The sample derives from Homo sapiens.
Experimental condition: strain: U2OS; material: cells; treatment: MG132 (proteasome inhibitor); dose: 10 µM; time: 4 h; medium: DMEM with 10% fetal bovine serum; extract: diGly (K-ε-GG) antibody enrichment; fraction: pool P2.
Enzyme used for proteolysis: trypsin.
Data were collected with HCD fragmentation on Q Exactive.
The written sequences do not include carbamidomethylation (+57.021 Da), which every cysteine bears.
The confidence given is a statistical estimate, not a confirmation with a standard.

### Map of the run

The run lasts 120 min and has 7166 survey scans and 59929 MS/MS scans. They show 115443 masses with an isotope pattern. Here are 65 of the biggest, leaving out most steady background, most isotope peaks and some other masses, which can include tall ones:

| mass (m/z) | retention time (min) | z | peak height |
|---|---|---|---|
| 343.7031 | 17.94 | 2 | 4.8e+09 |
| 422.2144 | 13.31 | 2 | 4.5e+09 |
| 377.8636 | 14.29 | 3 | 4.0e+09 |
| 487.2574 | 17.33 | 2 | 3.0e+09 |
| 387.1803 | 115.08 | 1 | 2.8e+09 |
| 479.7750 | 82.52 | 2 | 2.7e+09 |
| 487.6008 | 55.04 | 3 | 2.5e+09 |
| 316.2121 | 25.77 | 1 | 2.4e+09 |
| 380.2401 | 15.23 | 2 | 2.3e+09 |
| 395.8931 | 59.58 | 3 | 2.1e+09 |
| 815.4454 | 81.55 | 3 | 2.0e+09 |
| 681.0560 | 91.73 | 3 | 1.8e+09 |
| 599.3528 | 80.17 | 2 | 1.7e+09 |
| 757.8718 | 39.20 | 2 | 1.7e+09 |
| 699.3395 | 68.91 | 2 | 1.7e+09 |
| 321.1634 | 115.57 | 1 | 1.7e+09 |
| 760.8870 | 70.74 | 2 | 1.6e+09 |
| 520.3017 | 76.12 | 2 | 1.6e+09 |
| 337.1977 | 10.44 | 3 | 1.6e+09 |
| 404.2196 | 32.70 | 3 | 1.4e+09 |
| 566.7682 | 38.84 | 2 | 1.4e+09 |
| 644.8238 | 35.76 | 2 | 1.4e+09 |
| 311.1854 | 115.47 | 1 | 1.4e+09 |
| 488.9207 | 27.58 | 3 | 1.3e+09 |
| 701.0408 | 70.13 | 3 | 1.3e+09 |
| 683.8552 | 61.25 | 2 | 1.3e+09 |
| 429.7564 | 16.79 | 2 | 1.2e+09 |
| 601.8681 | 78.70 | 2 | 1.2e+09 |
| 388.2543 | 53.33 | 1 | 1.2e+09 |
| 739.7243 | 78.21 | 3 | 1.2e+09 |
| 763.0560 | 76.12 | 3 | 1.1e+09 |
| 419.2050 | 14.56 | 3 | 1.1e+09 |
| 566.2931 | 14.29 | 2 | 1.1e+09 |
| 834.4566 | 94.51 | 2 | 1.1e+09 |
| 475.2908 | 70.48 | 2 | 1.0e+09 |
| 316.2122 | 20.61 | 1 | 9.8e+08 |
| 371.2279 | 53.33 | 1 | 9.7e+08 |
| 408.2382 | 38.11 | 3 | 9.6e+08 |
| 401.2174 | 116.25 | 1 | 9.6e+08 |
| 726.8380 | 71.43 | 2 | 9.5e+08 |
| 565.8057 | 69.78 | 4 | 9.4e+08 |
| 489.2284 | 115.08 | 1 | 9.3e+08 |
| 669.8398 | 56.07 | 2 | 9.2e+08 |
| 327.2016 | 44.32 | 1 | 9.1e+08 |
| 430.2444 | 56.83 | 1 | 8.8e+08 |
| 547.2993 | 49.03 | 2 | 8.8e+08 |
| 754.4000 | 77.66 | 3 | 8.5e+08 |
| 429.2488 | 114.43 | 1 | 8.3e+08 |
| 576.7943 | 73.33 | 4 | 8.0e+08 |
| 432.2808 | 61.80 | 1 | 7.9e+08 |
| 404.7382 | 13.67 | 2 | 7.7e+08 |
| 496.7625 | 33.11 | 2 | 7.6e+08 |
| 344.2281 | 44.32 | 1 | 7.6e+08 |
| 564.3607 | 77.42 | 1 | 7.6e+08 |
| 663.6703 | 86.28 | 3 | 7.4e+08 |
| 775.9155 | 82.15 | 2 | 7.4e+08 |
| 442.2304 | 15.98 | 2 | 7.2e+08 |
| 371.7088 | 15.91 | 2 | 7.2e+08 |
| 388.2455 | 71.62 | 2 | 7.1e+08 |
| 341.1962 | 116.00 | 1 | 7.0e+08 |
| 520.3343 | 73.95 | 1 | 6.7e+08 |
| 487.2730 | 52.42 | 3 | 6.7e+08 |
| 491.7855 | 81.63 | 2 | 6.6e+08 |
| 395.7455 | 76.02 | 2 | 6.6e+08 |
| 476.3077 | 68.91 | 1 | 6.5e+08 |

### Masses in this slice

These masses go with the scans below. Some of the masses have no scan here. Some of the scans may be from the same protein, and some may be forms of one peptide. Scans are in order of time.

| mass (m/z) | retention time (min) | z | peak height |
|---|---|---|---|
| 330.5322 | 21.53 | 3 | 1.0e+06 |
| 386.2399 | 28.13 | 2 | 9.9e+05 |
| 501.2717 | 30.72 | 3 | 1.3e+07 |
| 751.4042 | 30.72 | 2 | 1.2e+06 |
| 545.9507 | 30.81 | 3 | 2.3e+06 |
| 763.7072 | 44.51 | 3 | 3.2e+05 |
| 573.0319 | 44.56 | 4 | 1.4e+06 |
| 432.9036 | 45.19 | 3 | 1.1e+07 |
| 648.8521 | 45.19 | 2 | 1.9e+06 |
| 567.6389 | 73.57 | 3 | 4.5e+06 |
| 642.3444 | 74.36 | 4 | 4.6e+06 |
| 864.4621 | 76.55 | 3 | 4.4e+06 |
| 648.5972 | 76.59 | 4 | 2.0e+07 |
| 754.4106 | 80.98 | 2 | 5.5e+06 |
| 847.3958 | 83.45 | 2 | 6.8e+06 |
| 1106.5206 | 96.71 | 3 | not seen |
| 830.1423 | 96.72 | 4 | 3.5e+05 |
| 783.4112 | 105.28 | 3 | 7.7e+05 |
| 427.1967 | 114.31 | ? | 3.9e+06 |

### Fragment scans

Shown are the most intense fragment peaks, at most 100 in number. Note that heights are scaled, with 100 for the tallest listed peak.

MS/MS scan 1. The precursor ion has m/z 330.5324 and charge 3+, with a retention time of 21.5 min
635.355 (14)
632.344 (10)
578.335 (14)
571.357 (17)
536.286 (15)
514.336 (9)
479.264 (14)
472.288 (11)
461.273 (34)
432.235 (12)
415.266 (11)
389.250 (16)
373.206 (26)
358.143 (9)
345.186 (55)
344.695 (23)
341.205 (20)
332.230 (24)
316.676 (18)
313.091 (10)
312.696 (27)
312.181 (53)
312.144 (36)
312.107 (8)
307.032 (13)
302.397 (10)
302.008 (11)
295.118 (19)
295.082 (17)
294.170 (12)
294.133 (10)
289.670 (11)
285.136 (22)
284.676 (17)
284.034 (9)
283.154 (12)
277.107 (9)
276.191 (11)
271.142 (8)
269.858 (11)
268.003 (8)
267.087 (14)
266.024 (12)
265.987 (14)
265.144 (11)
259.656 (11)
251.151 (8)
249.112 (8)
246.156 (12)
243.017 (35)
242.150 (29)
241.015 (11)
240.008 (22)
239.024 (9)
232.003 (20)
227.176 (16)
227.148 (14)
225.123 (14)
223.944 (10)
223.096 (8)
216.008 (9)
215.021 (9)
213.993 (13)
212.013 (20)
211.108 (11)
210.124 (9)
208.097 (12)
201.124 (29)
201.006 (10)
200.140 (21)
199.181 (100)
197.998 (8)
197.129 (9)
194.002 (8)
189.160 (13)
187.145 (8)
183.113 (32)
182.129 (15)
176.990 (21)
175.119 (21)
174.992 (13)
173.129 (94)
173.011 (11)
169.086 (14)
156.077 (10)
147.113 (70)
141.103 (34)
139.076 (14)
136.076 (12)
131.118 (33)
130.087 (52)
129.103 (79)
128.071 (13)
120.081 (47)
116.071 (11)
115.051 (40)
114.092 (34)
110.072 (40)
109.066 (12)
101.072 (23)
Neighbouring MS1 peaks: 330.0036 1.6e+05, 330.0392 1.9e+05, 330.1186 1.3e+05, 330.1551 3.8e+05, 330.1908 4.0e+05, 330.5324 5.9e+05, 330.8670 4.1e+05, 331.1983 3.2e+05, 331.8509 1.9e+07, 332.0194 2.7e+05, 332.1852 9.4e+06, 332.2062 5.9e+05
Match: LLQVM[+15.9949]K[+114.0429]K
How sure: fair, 75%
Runners-up: none
From: Short transient receptor potential channel 4-associated protein (TRPC4AP, Q8TEL6), if the peptide is right
Marked peaks:
y1	147.113
y2	389.250
y3	536.286
y4	635.355
b2	227.176
y1-18	129.103
y1-17	130.087
y3-64	472.288
y4-64	571.357
a2	199.181
imm Q	101.072

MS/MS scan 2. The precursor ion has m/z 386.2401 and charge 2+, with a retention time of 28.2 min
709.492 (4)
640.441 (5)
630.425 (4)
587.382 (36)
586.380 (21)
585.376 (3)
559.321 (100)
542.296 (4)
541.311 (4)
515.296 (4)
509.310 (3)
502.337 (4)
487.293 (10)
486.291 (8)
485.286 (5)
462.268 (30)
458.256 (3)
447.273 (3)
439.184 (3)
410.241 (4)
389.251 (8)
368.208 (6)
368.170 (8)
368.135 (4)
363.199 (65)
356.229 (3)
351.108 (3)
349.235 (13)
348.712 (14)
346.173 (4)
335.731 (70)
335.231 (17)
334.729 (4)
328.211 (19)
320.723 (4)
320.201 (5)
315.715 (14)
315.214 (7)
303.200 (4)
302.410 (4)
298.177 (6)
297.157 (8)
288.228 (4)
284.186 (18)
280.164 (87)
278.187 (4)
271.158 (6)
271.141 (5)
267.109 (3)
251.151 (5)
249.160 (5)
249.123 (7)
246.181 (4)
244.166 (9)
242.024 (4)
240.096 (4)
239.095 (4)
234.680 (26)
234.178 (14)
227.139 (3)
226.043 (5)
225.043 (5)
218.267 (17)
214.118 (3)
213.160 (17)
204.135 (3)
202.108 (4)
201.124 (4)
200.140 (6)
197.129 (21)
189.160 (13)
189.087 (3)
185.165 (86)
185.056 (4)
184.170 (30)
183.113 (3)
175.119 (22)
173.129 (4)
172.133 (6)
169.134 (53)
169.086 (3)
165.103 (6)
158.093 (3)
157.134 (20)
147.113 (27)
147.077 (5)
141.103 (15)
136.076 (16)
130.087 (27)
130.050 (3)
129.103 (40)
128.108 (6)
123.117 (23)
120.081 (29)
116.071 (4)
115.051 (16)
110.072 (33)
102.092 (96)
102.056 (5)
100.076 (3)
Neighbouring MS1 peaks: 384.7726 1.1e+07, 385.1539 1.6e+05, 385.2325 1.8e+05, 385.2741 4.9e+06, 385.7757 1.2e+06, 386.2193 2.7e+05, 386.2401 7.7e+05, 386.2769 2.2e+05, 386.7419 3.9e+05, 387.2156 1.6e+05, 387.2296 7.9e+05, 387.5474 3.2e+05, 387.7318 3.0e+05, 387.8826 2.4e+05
Match: VIPVTSR
How sure: tentative, 45%
Runners-up: none
From: DNA-directed RNA polymerase II subunit RPB3 (POLR2C, P19387), if the peptide is right
Marked peaks:
y1	175.119
y3	363.199
y4	462.268
y5	559.321
y5^2	280.164
b2	213.160
y1-17	158.093
y3-17	346.173
y5-18	541.311
y5-17	542.296
y5-18^2	271.158
a2	185.165
internal-PVT	298.177

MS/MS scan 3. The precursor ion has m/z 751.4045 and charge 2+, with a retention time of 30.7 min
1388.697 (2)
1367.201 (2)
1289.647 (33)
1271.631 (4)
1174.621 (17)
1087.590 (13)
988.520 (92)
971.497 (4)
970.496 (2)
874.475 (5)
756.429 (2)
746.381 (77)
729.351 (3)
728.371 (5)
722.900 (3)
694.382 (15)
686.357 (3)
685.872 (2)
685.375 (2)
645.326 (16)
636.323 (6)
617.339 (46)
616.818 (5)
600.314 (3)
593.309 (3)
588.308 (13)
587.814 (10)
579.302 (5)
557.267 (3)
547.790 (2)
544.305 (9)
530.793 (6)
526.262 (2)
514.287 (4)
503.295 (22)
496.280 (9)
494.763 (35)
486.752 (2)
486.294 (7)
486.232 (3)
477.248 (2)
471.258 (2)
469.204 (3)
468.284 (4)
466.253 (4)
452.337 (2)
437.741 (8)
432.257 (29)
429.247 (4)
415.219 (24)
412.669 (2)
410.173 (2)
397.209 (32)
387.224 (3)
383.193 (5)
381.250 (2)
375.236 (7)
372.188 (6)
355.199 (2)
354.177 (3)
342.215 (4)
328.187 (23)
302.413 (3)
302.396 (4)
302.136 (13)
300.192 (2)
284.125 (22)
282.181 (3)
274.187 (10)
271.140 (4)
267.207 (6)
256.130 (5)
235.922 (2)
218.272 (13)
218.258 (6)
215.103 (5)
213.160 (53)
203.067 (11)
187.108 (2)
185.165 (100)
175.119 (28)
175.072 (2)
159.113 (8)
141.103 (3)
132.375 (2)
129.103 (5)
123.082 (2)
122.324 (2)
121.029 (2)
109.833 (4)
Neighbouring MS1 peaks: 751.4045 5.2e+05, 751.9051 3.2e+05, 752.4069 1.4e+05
Match: LVDSVK[+114.0429]ENAGTVR
How sure: firm, 99%
Runners-up: none
From: Protein pelota homolog (PELO, Q9BRX2)
Marked peaks:
y1	175.119
y2	274.187
y3	375.236
y4	432.257
y5	503.295
y6	617.339
y7	746.381
y8	988.520
y8^2	494.763
y9	1087.590
y10	1174.621
y10^2	587.814
y11	1289.647
y11^2	645.326
b2	213.160
b3	328.187
b4	415.219
b5	514.287
b6	756.429
y6-17	600.314
y7-18	728.371
y7-17	729.351
y8-17	971.497
y10-17^2	579.302
y11-18	1271.631
y11-18^2	636.323
b4-18	397.209
b5-18	496.280
a2	185.165
a3	300.192
a4	387.224
a5	486.294
internal-SV-28	159.113
internal-DS-28	175.072
internal-SV	187.108
internal-DS	203.067
internal-VD	215.103
internal-VDS-18	284.125
internal-VDS	302.136
internal-VK[+114.0429]	342.215
internal-K[+114.0429]E-18	354.177
internal-K[+114.0429]E	372.188
internal-SVK[+114.0429]	429.247
internal-VK[+114.0429]E	471.258
internal-K[+114.0429]EN	486.232
internal-K[+114.0429]ENA	557.267

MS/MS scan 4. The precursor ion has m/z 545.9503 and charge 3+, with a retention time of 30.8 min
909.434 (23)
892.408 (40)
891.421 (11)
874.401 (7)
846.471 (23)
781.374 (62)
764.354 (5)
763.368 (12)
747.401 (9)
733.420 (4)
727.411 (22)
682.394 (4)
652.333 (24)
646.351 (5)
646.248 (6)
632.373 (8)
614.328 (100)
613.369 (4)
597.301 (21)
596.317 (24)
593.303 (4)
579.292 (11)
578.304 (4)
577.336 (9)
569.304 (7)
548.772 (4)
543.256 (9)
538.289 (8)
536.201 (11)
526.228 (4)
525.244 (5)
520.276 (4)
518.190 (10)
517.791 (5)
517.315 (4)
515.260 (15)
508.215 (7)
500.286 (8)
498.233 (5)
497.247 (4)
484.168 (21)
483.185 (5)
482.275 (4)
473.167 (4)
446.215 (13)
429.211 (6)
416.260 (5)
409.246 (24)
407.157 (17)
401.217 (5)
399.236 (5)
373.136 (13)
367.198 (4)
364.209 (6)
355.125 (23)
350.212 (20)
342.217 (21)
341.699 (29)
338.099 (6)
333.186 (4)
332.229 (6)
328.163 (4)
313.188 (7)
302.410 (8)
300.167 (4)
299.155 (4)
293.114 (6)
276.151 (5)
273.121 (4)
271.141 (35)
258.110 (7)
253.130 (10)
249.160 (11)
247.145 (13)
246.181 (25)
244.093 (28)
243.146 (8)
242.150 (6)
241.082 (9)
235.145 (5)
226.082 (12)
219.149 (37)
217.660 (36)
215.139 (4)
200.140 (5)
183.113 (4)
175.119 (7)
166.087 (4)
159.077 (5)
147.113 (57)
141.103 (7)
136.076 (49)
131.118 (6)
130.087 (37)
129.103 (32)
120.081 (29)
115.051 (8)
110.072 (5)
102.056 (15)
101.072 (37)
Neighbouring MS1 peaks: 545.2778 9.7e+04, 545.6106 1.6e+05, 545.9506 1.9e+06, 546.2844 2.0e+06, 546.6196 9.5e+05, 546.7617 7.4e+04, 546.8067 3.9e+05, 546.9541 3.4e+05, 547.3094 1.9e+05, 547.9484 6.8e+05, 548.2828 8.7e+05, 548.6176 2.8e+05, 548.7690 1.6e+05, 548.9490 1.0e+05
Match: VK[+114.0429]GTNIQENEYVK
How sure: firm, 99%
Runners-up: none
From: Protein pelota homolog (PELO, Q9BRX2)
Marked peaks:
y1	147.113
y2	246.181
y3	409.246
y4	538.289
y5	652.333
y6	781.374
y7	909.434
b2	342.217
b3	399.236
b4	500.286
b5	614.328
b6	727.411
b6^2	364.209
y1-18	129.103
y1-17	130.087
y4-18	520.276
y6-18	763.368
y6-17	764.354
y7-18	891.421
y7-17	892.408
y7-18^2	446.215
b4-18	482.275
b5-18	596.317
b5-17	597.301
b5-17^2	299.155
internal-GT	159.077
internal-EN-18	226.082
internal-IQ	242.150
internal-EN	244.093
internal-QE	258.110
internal-GTN	273.121
internal-EY	293.114
internal-K[+114.0429]G	300.167
internal-ENE-18	355.125
internal-ENE	373.136
internal-K[+114.0429]GT	401.217
internal-NEY	407.157
internal-K[+114.0429]GTN	515.260
internal-ENEY	536.201
imm Q	101.072
imm E	102.056
imm Y	136.076

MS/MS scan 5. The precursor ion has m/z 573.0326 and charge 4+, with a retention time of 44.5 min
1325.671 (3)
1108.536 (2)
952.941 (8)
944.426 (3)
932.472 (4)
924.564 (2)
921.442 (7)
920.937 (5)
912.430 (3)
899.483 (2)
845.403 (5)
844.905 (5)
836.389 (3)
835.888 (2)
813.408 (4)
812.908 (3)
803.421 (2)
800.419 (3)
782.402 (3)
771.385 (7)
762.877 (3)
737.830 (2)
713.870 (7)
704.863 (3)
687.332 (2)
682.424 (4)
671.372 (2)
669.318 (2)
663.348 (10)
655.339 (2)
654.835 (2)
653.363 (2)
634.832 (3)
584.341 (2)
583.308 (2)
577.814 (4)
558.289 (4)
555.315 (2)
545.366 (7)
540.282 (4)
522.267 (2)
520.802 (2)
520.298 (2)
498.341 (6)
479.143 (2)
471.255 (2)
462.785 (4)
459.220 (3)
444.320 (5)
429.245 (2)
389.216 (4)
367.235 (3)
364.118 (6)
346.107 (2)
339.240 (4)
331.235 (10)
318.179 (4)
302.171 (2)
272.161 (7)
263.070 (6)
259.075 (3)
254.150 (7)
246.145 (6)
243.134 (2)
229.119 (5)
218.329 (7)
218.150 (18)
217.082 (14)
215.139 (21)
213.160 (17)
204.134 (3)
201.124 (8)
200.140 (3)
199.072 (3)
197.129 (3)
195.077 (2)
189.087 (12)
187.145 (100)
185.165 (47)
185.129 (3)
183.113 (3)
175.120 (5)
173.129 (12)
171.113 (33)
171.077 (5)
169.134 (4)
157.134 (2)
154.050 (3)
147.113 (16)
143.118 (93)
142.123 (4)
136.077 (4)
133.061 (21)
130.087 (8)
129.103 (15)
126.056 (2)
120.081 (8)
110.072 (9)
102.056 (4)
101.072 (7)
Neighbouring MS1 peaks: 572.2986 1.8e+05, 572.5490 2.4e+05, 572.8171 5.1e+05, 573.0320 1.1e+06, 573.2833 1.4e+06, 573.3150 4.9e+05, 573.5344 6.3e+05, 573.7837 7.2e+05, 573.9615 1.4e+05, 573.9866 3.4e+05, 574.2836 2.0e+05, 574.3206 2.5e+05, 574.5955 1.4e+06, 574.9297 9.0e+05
Match: AVTISEM[+15.9949]DTGNDDK[+114.0429]HTLLAK
How sure: firm, 99%
Runners-up: none
From: Short transient receptor potential channel 4-associated protein (TRPC4AP, Q8TEL6)
Marked peaks:
y1	147.113
y2	218.150
y3	331.235
y4	444.320
y5	545.366
y6	682.424
y7	924.564
y7^2	462.785
y8^2	520.298
y9^2	577.814
y10^2	634.832
y11^2	663.348
y12^2	713.870
y13^2	771.385
y14^2	844.905
y16^2	952.941
b2	171.113
b3	272.161
y1-18	129.103
y1-17	130.087
y2-18	200.140
y2-17	201.124
y11-17^2	654.835
y12-18^2	704.863
y13-17^2	762.877
y14-64^2	812.908
y14-18^2	835.888
y14-17^2	836.389
y16-64^2	920.937
y16-17^2	944.426
b3-18	254.150
b4-18	367.235
b6-18	583.308
a2	143.118
internal-TIS	302.171
internal-SEM[+15.9949]-18	346.107
internal-SEM[+15.9949]	364.118
internal-SEM[+15.9949]D	479.143
imm E	102.056
imm H	110.072
y8^2 isotope	520.802
y11-17^2 isotope	655.339
y14-64^2 isotope	813.408
y14^2 isotope	845.403
y16-64^2 isotope	921.442

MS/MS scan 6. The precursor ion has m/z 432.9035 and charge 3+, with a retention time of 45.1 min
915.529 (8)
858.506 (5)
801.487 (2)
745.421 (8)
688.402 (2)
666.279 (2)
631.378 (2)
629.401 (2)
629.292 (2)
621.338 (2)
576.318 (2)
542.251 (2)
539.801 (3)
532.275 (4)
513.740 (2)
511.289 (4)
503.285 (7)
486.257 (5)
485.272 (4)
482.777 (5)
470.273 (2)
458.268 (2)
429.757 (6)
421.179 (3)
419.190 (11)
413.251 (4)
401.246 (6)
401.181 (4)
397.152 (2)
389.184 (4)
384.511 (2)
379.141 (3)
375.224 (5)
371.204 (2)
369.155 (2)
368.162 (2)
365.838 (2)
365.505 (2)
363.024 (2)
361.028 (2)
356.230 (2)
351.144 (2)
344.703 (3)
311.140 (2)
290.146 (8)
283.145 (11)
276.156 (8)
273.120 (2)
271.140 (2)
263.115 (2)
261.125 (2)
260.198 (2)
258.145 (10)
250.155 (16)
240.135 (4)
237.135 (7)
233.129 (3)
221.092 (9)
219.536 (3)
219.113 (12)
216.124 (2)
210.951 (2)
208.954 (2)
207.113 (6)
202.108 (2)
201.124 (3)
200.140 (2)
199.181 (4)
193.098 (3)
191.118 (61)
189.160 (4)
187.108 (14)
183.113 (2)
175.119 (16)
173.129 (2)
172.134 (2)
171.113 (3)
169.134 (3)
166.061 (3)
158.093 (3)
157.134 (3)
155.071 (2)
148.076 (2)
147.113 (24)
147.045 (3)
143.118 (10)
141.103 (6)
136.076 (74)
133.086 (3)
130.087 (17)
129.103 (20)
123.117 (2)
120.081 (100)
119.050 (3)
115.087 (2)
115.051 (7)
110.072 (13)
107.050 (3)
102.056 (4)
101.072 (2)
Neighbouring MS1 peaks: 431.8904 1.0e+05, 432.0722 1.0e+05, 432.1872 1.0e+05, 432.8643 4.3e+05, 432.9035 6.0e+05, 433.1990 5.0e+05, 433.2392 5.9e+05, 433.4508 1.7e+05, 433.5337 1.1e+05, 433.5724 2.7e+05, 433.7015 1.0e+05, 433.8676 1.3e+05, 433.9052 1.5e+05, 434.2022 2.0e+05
Match: AFYGLK[+114.0429]QVEK
How sure: firm, 99%
Runners-up: none
From: Protein pelota homolog (PELO, Q9BRX2)
Marked peaks:
y1	147.113
y2	276.156
y3	375.224
y4	503.285
y5	745.421
y6	858.506
y6^2	429.757
y7	915.529
y7^2	458.268
y8^2	539.801
b2	219.113
y1-18	129.103
y1-17	130.087
y2-18	258.145
y4-18	485.272
y4-17	486.257
a2	191.118
internal-GL-28	143.118
internal-GL	171.113
internal-YG-28	193.098
internal-YG	221.092
internal-FY-28	283.145
internal-FY	311.140
internal-LK[+114.0429]	356.230
internal-FYG	368.162
internal-K[+114.0429]Q	371.204
internal-GLK[+114.0429]	413.251
internal-K[+114.0429]QV	470.273
internal-YGLK[+114.0429]	576.318
imm Q	101.072
imm E	102.056
imm F	120.081
imm Y	136.076

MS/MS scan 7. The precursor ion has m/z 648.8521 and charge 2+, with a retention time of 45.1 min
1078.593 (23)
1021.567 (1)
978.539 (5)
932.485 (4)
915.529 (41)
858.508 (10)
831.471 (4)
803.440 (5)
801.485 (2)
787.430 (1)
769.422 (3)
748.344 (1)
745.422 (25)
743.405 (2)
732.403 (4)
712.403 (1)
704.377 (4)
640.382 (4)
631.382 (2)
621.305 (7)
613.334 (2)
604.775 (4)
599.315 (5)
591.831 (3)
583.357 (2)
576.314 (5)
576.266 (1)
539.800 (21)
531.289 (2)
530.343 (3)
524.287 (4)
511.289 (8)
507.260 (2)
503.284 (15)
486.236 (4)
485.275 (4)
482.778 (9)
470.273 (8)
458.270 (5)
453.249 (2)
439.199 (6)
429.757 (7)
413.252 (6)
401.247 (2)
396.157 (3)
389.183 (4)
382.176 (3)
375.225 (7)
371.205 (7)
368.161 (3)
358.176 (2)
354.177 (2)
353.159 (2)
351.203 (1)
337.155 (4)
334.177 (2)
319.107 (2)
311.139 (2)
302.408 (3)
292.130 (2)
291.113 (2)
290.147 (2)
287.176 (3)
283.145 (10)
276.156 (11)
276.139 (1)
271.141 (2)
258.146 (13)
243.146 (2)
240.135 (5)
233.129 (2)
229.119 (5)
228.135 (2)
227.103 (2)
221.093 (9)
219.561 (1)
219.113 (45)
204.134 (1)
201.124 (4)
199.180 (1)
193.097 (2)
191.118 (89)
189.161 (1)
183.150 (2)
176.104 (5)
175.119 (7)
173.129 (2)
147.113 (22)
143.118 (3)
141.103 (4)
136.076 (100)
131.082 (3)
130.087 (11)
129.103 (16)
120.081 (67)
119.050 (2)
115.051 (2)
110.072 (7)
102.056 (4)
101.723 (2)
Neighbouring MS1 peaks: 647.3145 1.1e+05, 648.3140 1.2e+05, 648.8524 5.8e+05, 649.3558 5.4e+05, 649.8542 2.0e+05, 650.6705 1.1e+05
Same neutral mass as scan 6, in a different charge state and at about the same time. Recurring here: that scan's y3, y4, y5, y6, y6^2, y7, y7^2 and y8^2.
Match: AFYGLK[+114.0429]QVEK
How sure: firm, 99%
Runners-up: none
From: Protein pelota homolog (PELO, Q9BRX2)
Marked peaks:
y1	147.113
y2	276.156
y3	375.225
y4	503.284
y5	745.422
y6	858.508
y6^2	429.757
y7	915.529
y7^2	458.270
y8	1078.593
y8^2	539.800
y9^2	613.334
b2	219.113
b3	382.176
b4	439.199
y1-18	129.103
y1-17	130.087
y2-18	258.146
y4-18	485.275
y8-17^2	531.289
a2	191.118
internal-YG-28	193.097
internal-VE-28	201.124
internal-YG	221.093
internal-QV	228.135
internal-VE	229.119
internal-FY-28	283.145
internal-FY	311.139
internal-YGL	334.177
internal-FYG	368.161
internal-K[+114.0429]Q	371.205
internal-GLK[+114.0429]	413.252
internal-K[+114.0429]QV	470.273
internal-YGLK[+114.0429]	576.314
internal-LK[+114.0429]QV	583.357
internal-K[+114.0429]QVE	599.315
imm E	102.056
imm F	120.081
imm Y	136.076

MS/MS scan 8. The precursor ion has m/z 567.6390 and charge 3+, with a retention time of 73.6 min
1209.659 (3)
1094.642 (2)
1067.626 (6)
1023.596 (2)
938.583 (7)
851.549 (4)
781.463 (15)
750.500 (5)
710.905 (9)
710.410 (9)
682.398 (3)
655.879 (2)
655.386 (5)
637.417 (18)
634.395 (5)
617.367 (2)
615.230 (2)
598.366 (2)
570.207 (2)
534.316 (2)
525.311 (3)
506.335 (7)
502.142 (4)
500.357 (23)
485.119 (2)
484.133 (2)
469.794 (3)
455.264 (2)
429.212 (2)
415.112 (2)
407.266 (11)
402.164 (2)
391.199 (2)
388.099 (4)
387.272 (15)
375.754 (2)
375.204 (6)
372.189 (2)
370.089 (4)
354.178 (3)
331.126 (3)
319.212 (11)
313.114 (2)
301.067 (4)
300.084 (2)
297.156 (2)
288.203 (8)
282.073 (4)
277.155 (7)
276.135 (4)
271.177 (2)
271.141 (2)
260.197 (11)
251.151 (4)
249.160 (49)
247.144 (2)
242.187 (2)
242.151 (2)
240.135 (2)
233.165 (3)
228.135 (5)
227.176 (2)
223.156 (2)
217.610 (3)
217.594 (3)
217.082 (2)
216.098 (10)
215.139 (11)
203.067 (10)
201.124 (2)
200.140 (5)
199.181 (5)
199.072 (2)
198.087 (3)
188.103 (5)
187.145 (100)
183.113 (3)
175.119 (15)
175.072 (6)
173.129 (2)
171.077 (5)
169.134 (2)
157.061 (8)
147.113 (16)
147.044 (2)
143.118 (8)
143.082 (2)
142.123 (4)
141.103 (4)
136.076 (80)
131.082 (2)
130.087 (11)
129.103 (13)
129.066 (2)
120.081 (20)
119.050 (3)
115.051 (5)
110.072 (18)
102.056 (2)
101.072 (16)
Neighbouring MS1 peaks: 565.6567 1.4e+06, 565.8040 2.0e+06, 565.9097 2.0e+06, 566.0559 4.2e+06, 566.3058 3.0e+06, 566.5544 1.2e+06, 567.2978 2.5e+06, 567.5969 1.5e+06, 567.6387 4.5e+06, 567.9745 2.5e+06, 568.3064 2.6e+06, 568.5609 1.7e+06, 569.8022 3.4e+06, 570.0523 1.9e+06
Match: YINTDAK[+114.0429]FQVFLK
How sure: firm, 99%
Runners-up: none
From: Short transient receptor potential channel 4-associated protein (TRPC4AP, Q8TEL6)
Marked peaks:
y1	147.113
y2	260.197
y3	407.266
y4	506.335
y5	634.395
y6	781.463
y7	1023.596
y8	1094.642
y9	1209.659
b2	277.155
b3	391.199
y1-18	129.103
y1-17	130.087
y2-18	242.187
y5-17	617.367
a2	249.160
internal-NTD-18	313.114
internal-NTD	331.126
internal-FQV	375.204
internal-NTDA	402.164
internal-DAK[+114.0429]	429.212
imm Q	101.072
imm F	120.081
imm Y	136.076

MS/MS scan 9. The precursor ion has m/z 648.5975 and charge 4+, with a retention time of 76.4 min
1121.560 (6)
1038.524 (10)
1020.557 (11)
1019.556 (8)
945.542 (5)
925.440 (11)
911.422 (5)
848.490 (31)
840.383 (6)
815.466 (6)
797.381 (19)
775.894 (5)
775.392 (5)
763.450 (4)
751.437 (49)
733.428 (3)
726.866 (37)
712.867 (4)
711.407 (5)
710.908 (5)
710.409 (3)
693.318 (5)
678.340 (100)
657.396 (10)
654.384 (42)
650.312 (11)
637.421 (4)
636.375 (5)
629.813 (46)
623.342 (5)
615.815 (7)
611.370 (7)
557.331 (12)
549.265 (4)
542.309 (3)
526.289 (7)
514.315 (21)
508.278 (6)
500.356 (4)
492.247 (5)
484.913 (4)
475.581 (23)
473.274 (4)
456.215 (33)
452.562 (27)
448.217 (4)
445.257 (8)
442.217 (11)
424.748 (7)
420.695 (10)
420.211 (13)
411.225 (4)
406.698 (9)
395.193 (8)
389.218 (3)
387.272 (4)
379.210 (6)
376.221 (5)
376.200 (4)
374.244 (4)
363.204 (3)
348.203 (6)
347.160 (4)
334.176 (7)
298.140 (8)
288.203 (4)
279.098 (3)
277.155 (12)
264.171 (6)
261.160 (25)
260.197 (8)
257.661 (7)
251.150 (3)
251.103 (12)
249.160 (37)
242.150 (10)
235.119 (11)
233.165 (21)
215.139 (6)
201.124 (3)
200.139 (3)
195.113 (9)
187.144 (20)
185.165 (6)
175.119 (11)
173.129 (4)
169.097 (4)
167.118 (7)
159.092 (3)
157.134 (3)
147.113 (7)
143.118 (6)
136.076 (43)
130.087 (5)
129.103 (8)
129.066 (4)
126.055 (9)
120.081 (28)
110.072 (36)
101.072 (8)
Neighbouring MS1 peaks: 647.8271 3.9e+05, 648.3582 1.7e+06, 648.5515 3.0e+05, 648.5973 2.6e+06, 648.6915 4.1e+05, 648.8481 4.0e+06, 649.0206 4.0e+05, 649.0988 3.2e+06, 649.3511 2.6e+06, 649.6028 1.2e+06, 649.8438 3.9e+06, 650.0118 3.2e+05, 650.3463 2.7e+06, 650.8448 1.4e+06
Match: GALHPGCFAPLHPPPPPPPPPAELK
How sure: firm, 99%
Runners-up: none
From: CCAAT/enhancer-binding protein beta (CEBPB, P17676)
Marked peaks:
y1	147.113
y2	260.197
y5	557.331
y6	654.384
y7	751.437
y7^2	376.221
y8	848.490
y8^2	424.748
y9	945.542
y9^2	473.274
b2	129.066
b3	242.150
b4	379.210
b7	693.318
b7^2	347.160
b8	840.383
b8^2	420.695
b9	911.422
b9^2	456.215
b11	1121.560
b12^2	629.813
b12^3	420.211
b13^2	678.340
b13^3	452.562
b14^2	726.866
b14^3	484.913
b15^2	775.392
y1-18	129.103
y1-17	130.087
y6-18	636.375
y7-18	733.428
a2	101.072
internal-PP-28	167.118
internal-AP	169.097
internal-PP	195.113
internal-HP	235.119
internal-LH	251.150
internal-PAE	298.140
internal-LHP	348.203
internal-PPPA	363.204
internal-PPPP	389.218
internal-PPAE	395.193
internal-PAEL	411.225
internal-PLHP	445.257
internal-PPPAE	492.247
internal-PPAEL	508.278
internal-PLHPP	542.309
imm H	110.072
imm F	120.081
b15^2 isotope	775.894

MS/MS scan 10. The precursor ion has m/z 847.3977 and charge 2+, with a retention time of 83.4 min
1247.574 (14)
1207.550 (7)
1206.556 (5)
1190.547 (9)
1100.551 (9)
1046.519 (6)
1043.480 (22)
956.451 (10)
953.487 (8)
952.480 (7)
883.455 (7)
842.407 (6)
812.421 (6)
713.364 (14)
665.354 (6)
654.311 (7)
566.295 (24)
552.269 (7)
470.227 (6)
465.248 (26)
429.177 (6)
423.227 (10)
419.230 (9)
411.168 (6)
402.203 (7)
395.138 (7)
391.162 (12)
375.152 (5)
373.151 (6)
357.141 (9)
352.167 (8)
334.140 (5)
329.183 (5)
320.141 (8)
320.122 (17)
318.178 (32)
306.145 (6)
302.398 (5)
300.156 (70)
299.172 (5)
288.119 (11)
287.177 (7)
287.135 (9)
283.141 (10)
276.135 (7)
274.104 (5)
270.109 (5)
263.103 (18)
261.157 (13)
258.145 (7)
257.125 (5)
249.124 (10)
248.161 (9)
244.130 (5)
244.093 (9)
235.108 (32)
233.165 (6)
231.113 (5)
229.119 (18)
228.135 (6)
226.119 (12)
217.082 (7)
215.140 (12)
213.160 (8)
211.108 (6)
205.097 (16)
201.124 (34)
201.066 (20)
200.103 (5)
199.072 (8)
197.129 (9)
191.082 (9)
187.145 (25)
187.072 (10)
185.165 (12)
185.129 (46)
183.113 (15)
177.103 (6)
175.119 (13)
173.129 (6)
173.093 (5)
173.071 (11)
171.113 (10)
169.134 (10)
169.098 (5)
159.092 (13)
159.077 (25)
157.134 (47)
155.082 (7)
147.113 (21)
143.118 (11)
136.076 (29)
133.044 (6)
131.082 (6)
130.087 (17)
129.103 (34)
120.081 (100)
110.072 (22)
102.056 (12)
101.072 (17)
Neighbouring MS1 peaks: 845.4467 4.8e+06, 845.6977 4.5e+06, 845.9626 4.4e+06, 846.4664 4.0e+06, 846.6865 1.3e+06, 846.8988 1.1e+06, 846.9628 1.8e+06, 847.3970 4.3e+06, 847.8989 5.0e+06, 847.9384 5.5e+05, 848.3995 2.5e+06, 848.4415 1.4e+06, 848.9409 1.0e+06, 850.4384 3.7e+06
Match: IADFGFSNEFTFGNK
How sure: firm, 99%
Runners-up: none
From: Serine/threonine-protein kinase MARK2 (MARK2, Q7KZI7)
Marked peaks:
y1	147.113
y2	261.157
y3	318.178
y4	465.248
y5	566.295
y6	713.364
y7	842.407
y8	956.451
y9	1043.480
y10	1190.547
y11	1247.574
b2	185.129
b3	300.156
y1-18	129.103
y1-17	130.087
y2-17	244.130
a2	157.134
internal-TFG	306.145
internal-DFG	320.122
internal-ADF	334.140
internal-FGF	352.167
internal-NEF-18	373.151
internal-NEF	391.162
imm E	102.056
imm F	120.081

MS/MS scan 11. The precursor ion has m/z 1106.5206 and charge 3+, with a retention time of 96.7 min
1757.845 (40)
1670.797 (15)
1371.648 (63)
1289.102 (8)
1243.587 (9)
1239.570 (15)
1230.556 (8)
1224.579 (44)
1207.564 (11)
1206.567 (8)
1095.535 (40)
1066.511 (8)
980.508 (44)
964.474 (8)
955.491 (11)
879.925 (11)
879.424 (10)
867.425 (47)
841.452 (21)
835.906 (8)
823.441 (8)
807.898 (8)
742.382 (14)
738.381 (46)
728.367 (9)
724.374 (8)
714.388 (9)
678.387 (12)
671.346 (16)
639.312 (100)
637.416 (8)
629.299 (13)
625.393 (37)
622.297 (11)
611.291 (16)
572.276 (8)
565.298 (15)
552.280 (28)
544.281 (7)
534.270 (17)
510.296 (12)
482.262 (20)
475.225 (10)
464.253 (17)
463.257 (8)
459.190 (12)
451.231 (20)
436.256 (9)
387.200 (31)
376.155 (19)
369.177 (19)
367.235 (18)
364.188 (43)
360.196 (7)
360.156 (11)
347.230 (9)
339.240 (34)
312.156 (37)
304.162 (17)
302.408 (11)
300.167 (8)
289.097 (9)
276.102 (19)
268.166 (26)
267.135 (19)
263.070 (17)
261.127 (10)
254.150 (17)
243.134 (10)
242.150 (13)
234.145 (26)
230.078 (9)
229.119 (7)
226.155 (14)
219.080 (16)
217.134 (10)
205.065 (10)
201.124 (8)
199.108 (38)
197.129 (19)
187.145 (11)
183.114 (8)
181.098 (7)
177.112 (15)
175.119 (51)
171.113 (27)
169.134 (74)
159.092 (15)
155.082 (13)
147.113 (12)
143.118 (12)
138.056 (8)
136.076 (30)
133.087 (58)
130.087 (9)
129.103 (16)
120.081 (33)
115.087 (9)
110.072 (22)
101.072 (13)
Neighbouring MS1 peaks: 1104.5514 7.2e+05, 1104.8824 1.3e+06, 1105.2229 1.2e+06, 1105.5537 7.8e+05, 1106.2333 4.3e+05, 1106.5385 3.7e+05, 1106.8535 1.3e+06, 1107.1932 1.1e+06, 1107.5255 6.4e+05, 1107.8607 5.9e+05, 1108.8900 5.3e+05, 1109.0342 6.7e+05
Match: LGPVDM[+15.9949]LVNCAGM[+15.9949]AVSGK[+114.0429]FEDLEVSTFER
How sure: firm, 99%
Runners-up: none
From: 3-ketodihydrosphingosine reductase (KDSR, Q06136)
Marked peaks:
y1	175.119
y2	304.162
y3	451.231
y4	552.280
y5	639.312
y6	738.381
y7	867.425
y8	980.508
y9	1095.535
y10	1224.579
y11	1371.648
y13	1670.797
y13^2	835.906
y14	1757.845
y14^2	879.424
y16^2	964.474
y18^2	1066.511
b2	171.113
b3	268.166
b4	367.235
b5	482.262
b6	629.299
b7	742.382
b8	841.452
b9	955.491
b12	1243.587
y4-18	534.270
y10-18	1206.567
y21-17^2	1230.556
b5-18	464.253
b6-64	565.298
b6-18	611.291
b7-64	678.387
b7-18	724.374
b8-18	823.441
a2	143.118
a4	339.240
a7	714.388
internal-GP	155.082
internal-PV-28	169.134
internal-PV	197.129
internal-DL-28	201.124
internal-GM[+15.9949]	205.065
internal-M[+15.9949]A	219.080
internal-DL	229.119
internal-LE	243.134
internal-GPV	254.150
internal-M[+15.9949]L	261.127
internal-DM[+15.9949]	263.070
internal-AGM[+15.9949]	276.102
internal-CAG	289.097
internal-GK[+114.0429]	300.167
internal-PVD	312.156
internal-M[+15.9949]LV	360.196
internal-GPVD	369.177
internal-DM[+15.9949]L	376.155
internal-SGK[+114.0429]	387.200
internal-PVDM[+15.9949]	459.190
internal-VDM[+15.9949]L	475.225
internal-PVDM[+15.9949]L	572.276
internal-PVDM[+15.9949]LV	671.346
imm F	120.081
y14^2 isotope	879.925
y10-18 isotope	1207.564

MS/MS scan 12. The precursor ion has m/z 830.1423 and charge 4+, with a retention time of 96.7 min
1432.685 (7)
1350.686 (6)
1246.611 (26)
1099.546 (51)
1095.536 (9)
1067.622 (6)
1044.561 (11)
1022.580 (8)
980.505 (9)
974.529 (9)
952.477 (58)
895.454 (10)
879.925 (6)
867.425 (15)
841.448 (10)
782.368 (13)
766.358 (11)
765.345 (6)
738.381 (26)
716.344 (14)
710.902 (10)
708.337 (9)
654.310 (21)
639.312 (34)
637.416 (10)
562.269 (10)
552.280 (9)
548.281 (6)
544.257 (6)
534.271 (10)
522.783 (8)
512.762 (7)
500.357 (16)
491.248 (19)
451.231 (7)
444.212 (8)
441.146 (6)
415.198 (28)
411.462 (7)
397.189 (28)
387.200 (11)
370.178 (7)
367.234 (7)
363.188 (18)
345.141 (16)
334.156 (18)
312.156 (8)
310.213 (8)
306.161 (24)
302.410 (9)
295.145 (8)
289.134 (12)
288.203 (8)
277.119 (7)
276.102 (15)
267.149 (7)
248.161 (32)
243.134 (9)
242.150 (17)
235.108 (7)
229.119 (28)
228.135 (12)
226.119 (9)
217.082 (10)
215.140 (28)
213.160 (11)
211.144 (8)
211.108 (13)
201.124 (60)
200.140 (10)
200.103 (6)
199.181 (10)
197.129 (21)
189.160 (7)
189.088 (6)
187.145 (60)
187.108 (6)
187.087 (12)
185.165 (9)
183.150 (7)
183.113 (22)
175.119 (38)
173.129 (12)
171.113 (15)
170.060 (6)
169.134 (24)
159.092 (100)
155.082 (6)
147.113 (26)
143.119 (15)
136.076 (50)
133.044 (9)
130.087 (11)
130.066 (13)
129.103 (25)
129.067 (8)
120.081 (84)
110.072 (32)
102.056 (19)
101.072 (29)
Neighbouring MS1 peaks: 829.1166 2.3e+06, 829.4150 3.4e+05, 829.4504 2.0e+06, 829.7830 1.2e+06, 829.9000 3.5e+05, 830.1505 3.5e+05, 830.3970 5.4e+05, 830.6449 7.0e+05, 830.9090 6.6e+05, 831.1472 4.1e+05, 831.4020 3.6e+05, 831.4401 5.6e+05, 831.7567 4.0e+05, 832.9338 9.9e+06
The same neutral mass as scan 11, in a different charge state and at about the same time. Shared peaks include that scan's y1, y3, y4, y5, y6, y7, y8 and y9.
Match: LGPVDM[+15.9949]LVNCAGM[+15.9949]AVSGK[+114.0429]FEDLEVSTFER
How sure: good, 90%
Runners-up: none
From: 3-ketodihydrosphingosine reductase (KDSR, Q06136)
Marked peaks:
y1	175.119
y3	451.231
y3^2	226.119
y4	552.280
y5	639.312
y6	738.381
y7	867.425
y8	980.505
y9	1095.536
b2	171.113
b4	367.234
b8	841.448
y4-18	534.271
a2	143.119
imm E	102.056
imm F	120.081
imm C(cam)	133.044

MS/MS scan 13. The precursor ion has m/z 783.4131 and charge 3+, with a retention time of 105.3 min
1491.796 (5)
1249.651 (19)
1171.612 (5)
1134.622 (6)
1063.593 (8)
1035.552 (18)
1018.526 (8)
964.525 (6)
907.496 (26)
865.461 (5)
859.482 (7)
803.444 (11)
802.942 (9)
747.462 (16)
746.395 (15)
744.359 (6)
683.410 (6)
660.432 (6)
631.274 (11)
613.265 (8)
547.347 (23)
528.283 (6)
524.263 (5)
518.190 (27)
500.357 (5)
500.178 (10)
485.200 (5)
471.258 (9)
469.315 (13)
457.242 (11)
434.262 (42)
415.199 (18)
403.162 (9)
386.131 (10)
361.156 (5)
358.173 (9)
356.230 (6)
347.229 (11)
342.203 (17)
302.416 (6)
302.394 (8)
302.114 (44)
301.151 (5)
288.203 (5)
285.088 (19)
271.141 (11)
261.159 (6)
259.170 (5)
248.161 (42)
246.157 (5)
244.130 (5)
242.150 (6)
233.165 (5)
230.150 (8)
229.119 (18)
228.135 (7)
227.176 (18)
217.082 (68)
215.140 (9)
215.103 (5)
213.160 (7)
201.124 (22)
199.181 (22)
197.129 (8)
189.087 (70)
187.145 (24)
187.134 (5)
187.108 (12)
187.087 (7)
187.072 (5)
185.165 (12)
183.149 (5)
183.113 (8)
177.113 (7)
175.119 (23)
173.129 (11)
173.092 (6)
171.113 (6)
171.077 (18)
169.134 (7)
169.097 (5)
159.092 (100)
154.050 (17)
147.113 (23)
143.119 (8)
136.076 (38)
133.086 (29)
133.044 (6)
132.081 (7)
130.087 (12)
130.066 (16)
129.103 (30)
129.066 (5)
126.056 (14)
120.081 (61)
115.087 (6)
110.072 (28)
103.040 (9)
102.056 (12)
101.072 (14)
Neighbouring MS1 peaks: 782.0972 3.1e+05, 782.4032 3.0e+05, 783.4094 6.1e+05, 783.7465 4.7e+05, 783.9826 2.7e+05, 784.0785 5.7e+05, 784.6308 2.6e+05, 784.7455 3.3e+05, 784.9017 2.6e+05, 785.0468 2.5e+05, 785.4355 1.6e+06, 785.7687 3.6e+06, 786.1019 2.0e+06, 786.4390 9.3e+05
Match: SEWDILLK[+114.0429]DVQCSIISVTK
How sure: firm, 99%
Runners-up: none
From: S-adenosylmethionine decarboxylase proenzyme (AMD1, P17707)
Marked peaks:
y1	147.113
y2	248.161
y3	347.229
y4	434.262
y5	547.347
y6	660.432
y7	747.462
y8	907.496
y9	1035.552
y10	1134.622
y11	1249.651
y12	1491.796
y12^2	746.395
y13^2	802.942
y14^2	859.482
b2	217.082
b3	403.162
b4	518.190
b5	631.274
b6	744.359
y1-18	129.103
y1-17	130.087
y2-18	230.150
y9-17	1018.526
y16-18^2	964.525
b4-18	500.178
b5-18	613.265
a2	189.087
internal-SV-18	169.097
internal-SI-28	173.129
internal-SI-18	183.113
internal-SV	187.108
internal-IL-28	199.181
internal-SI	201.124
internal-DV	215.103
internal-IL	227.176
internal-VQ	228.135
internal-DI	229.119
internal-WD	302.114
internal-DIL	342.203
internal-LK[+114.0429]	356.230
internal-K[+114.0429]D	358.173
internal-CSI	361.156
internal-WDI	415.199
internal-K[+114.0429]DV	457.242
internal-LLK[+114.0429]	469.315
internal-LK[+114.0429]D	471.258
internal-WDIL	528.283
imm Q	101.072
imm E	102.056
imm C(cam)	133.044
imm W	159.092
y13^2 isotope	803.444

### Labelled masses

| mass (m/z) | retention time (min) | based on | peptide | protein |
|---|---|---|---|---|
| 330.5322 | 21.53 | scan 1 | LLQVM[+15.9949]K[+114.0429]K (uncertain) | TRPC4AP, if the peptide is right |
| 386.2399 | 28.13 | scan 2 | VIPVTSR (only a guess) | POLR2C, if the peptide is right |
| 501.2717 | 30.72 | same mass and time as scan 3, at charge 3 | LVDSVK[+114.0429]ENAGTVR | PELO |
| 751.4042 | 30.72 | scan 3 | LVDSVK[+114.0429]ENAGTVR | PELO |
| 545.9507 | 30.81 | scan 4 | VK[+114.0429]GTNIQENEYVK | PELO |
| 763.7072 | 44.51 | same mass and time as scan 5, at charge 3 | AVTISEM[+15.9949]DTGNDDK[+114.0429]HTLLAK | TRPC4AP |
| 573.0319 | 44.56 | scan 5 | AVTISEM[+15.9949]DTGNDDK[+114.0429]HTLLAK | TRPC4AP |
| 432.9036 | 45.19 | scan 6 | AFYGLK[+114.0429]QVEK | PELO |
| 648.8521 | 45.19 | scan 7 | AFYGLK[+114.0429]QVEK | PELO |
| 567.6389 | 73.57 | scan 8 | YINTDAK[+114.0429]FQVFLK | TRPC4AP |
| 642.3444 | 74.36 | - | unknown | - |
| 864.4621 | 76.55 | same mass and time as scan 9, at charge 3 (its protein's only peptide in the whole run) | GALHPGCFAPLHPPPPPPPPPAELK | CEBPB (rests on one peptide) |
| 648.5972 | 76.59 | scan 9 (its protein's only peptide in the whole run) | GALHPGCFAPLHPPPPPPPPPAELK | CEBPB (rests on one peptide) |
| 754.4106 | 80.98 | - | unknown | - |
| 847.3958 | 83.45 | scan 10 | IADFGFSNEFTFGNK | MARK2 |
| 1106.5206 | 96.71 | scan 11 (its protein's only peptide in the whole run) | LGPVDM[+15.9949]LVNCAGM[+15.9949]AVSGK[+114.0429]FEDLEVSTFER | KDSR (rests on one peptide) |
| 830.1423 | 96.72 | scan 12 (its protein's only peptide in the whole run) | LGPVDM[+15.9949]LVNCAGM[+15.9949]AVSGK[+114.0429]FEDLEVSTFER | KDSR (rests on one peptide) |
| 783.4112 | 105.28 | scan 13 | SEWDILLK[+114.0429]DVQCSIISVTK | AMD1 |
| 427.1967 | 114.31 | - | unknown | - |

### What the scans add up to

- Scans 3, 4, 6 and 7: 3 peptides of Protein pelota homolog (PELO, Q9BRX2). These scans cover residues 83-95, 292-301 and 332-344 of its 385 residues.
- Scans 5 and 8: 2 peptides of Short transient receptor potential channel 4-associated protein (TRPC4AP, Q8TEL6). These scans cover residues 250-269 and 603-615 of its 797 residues. Scan 1 may belong here too.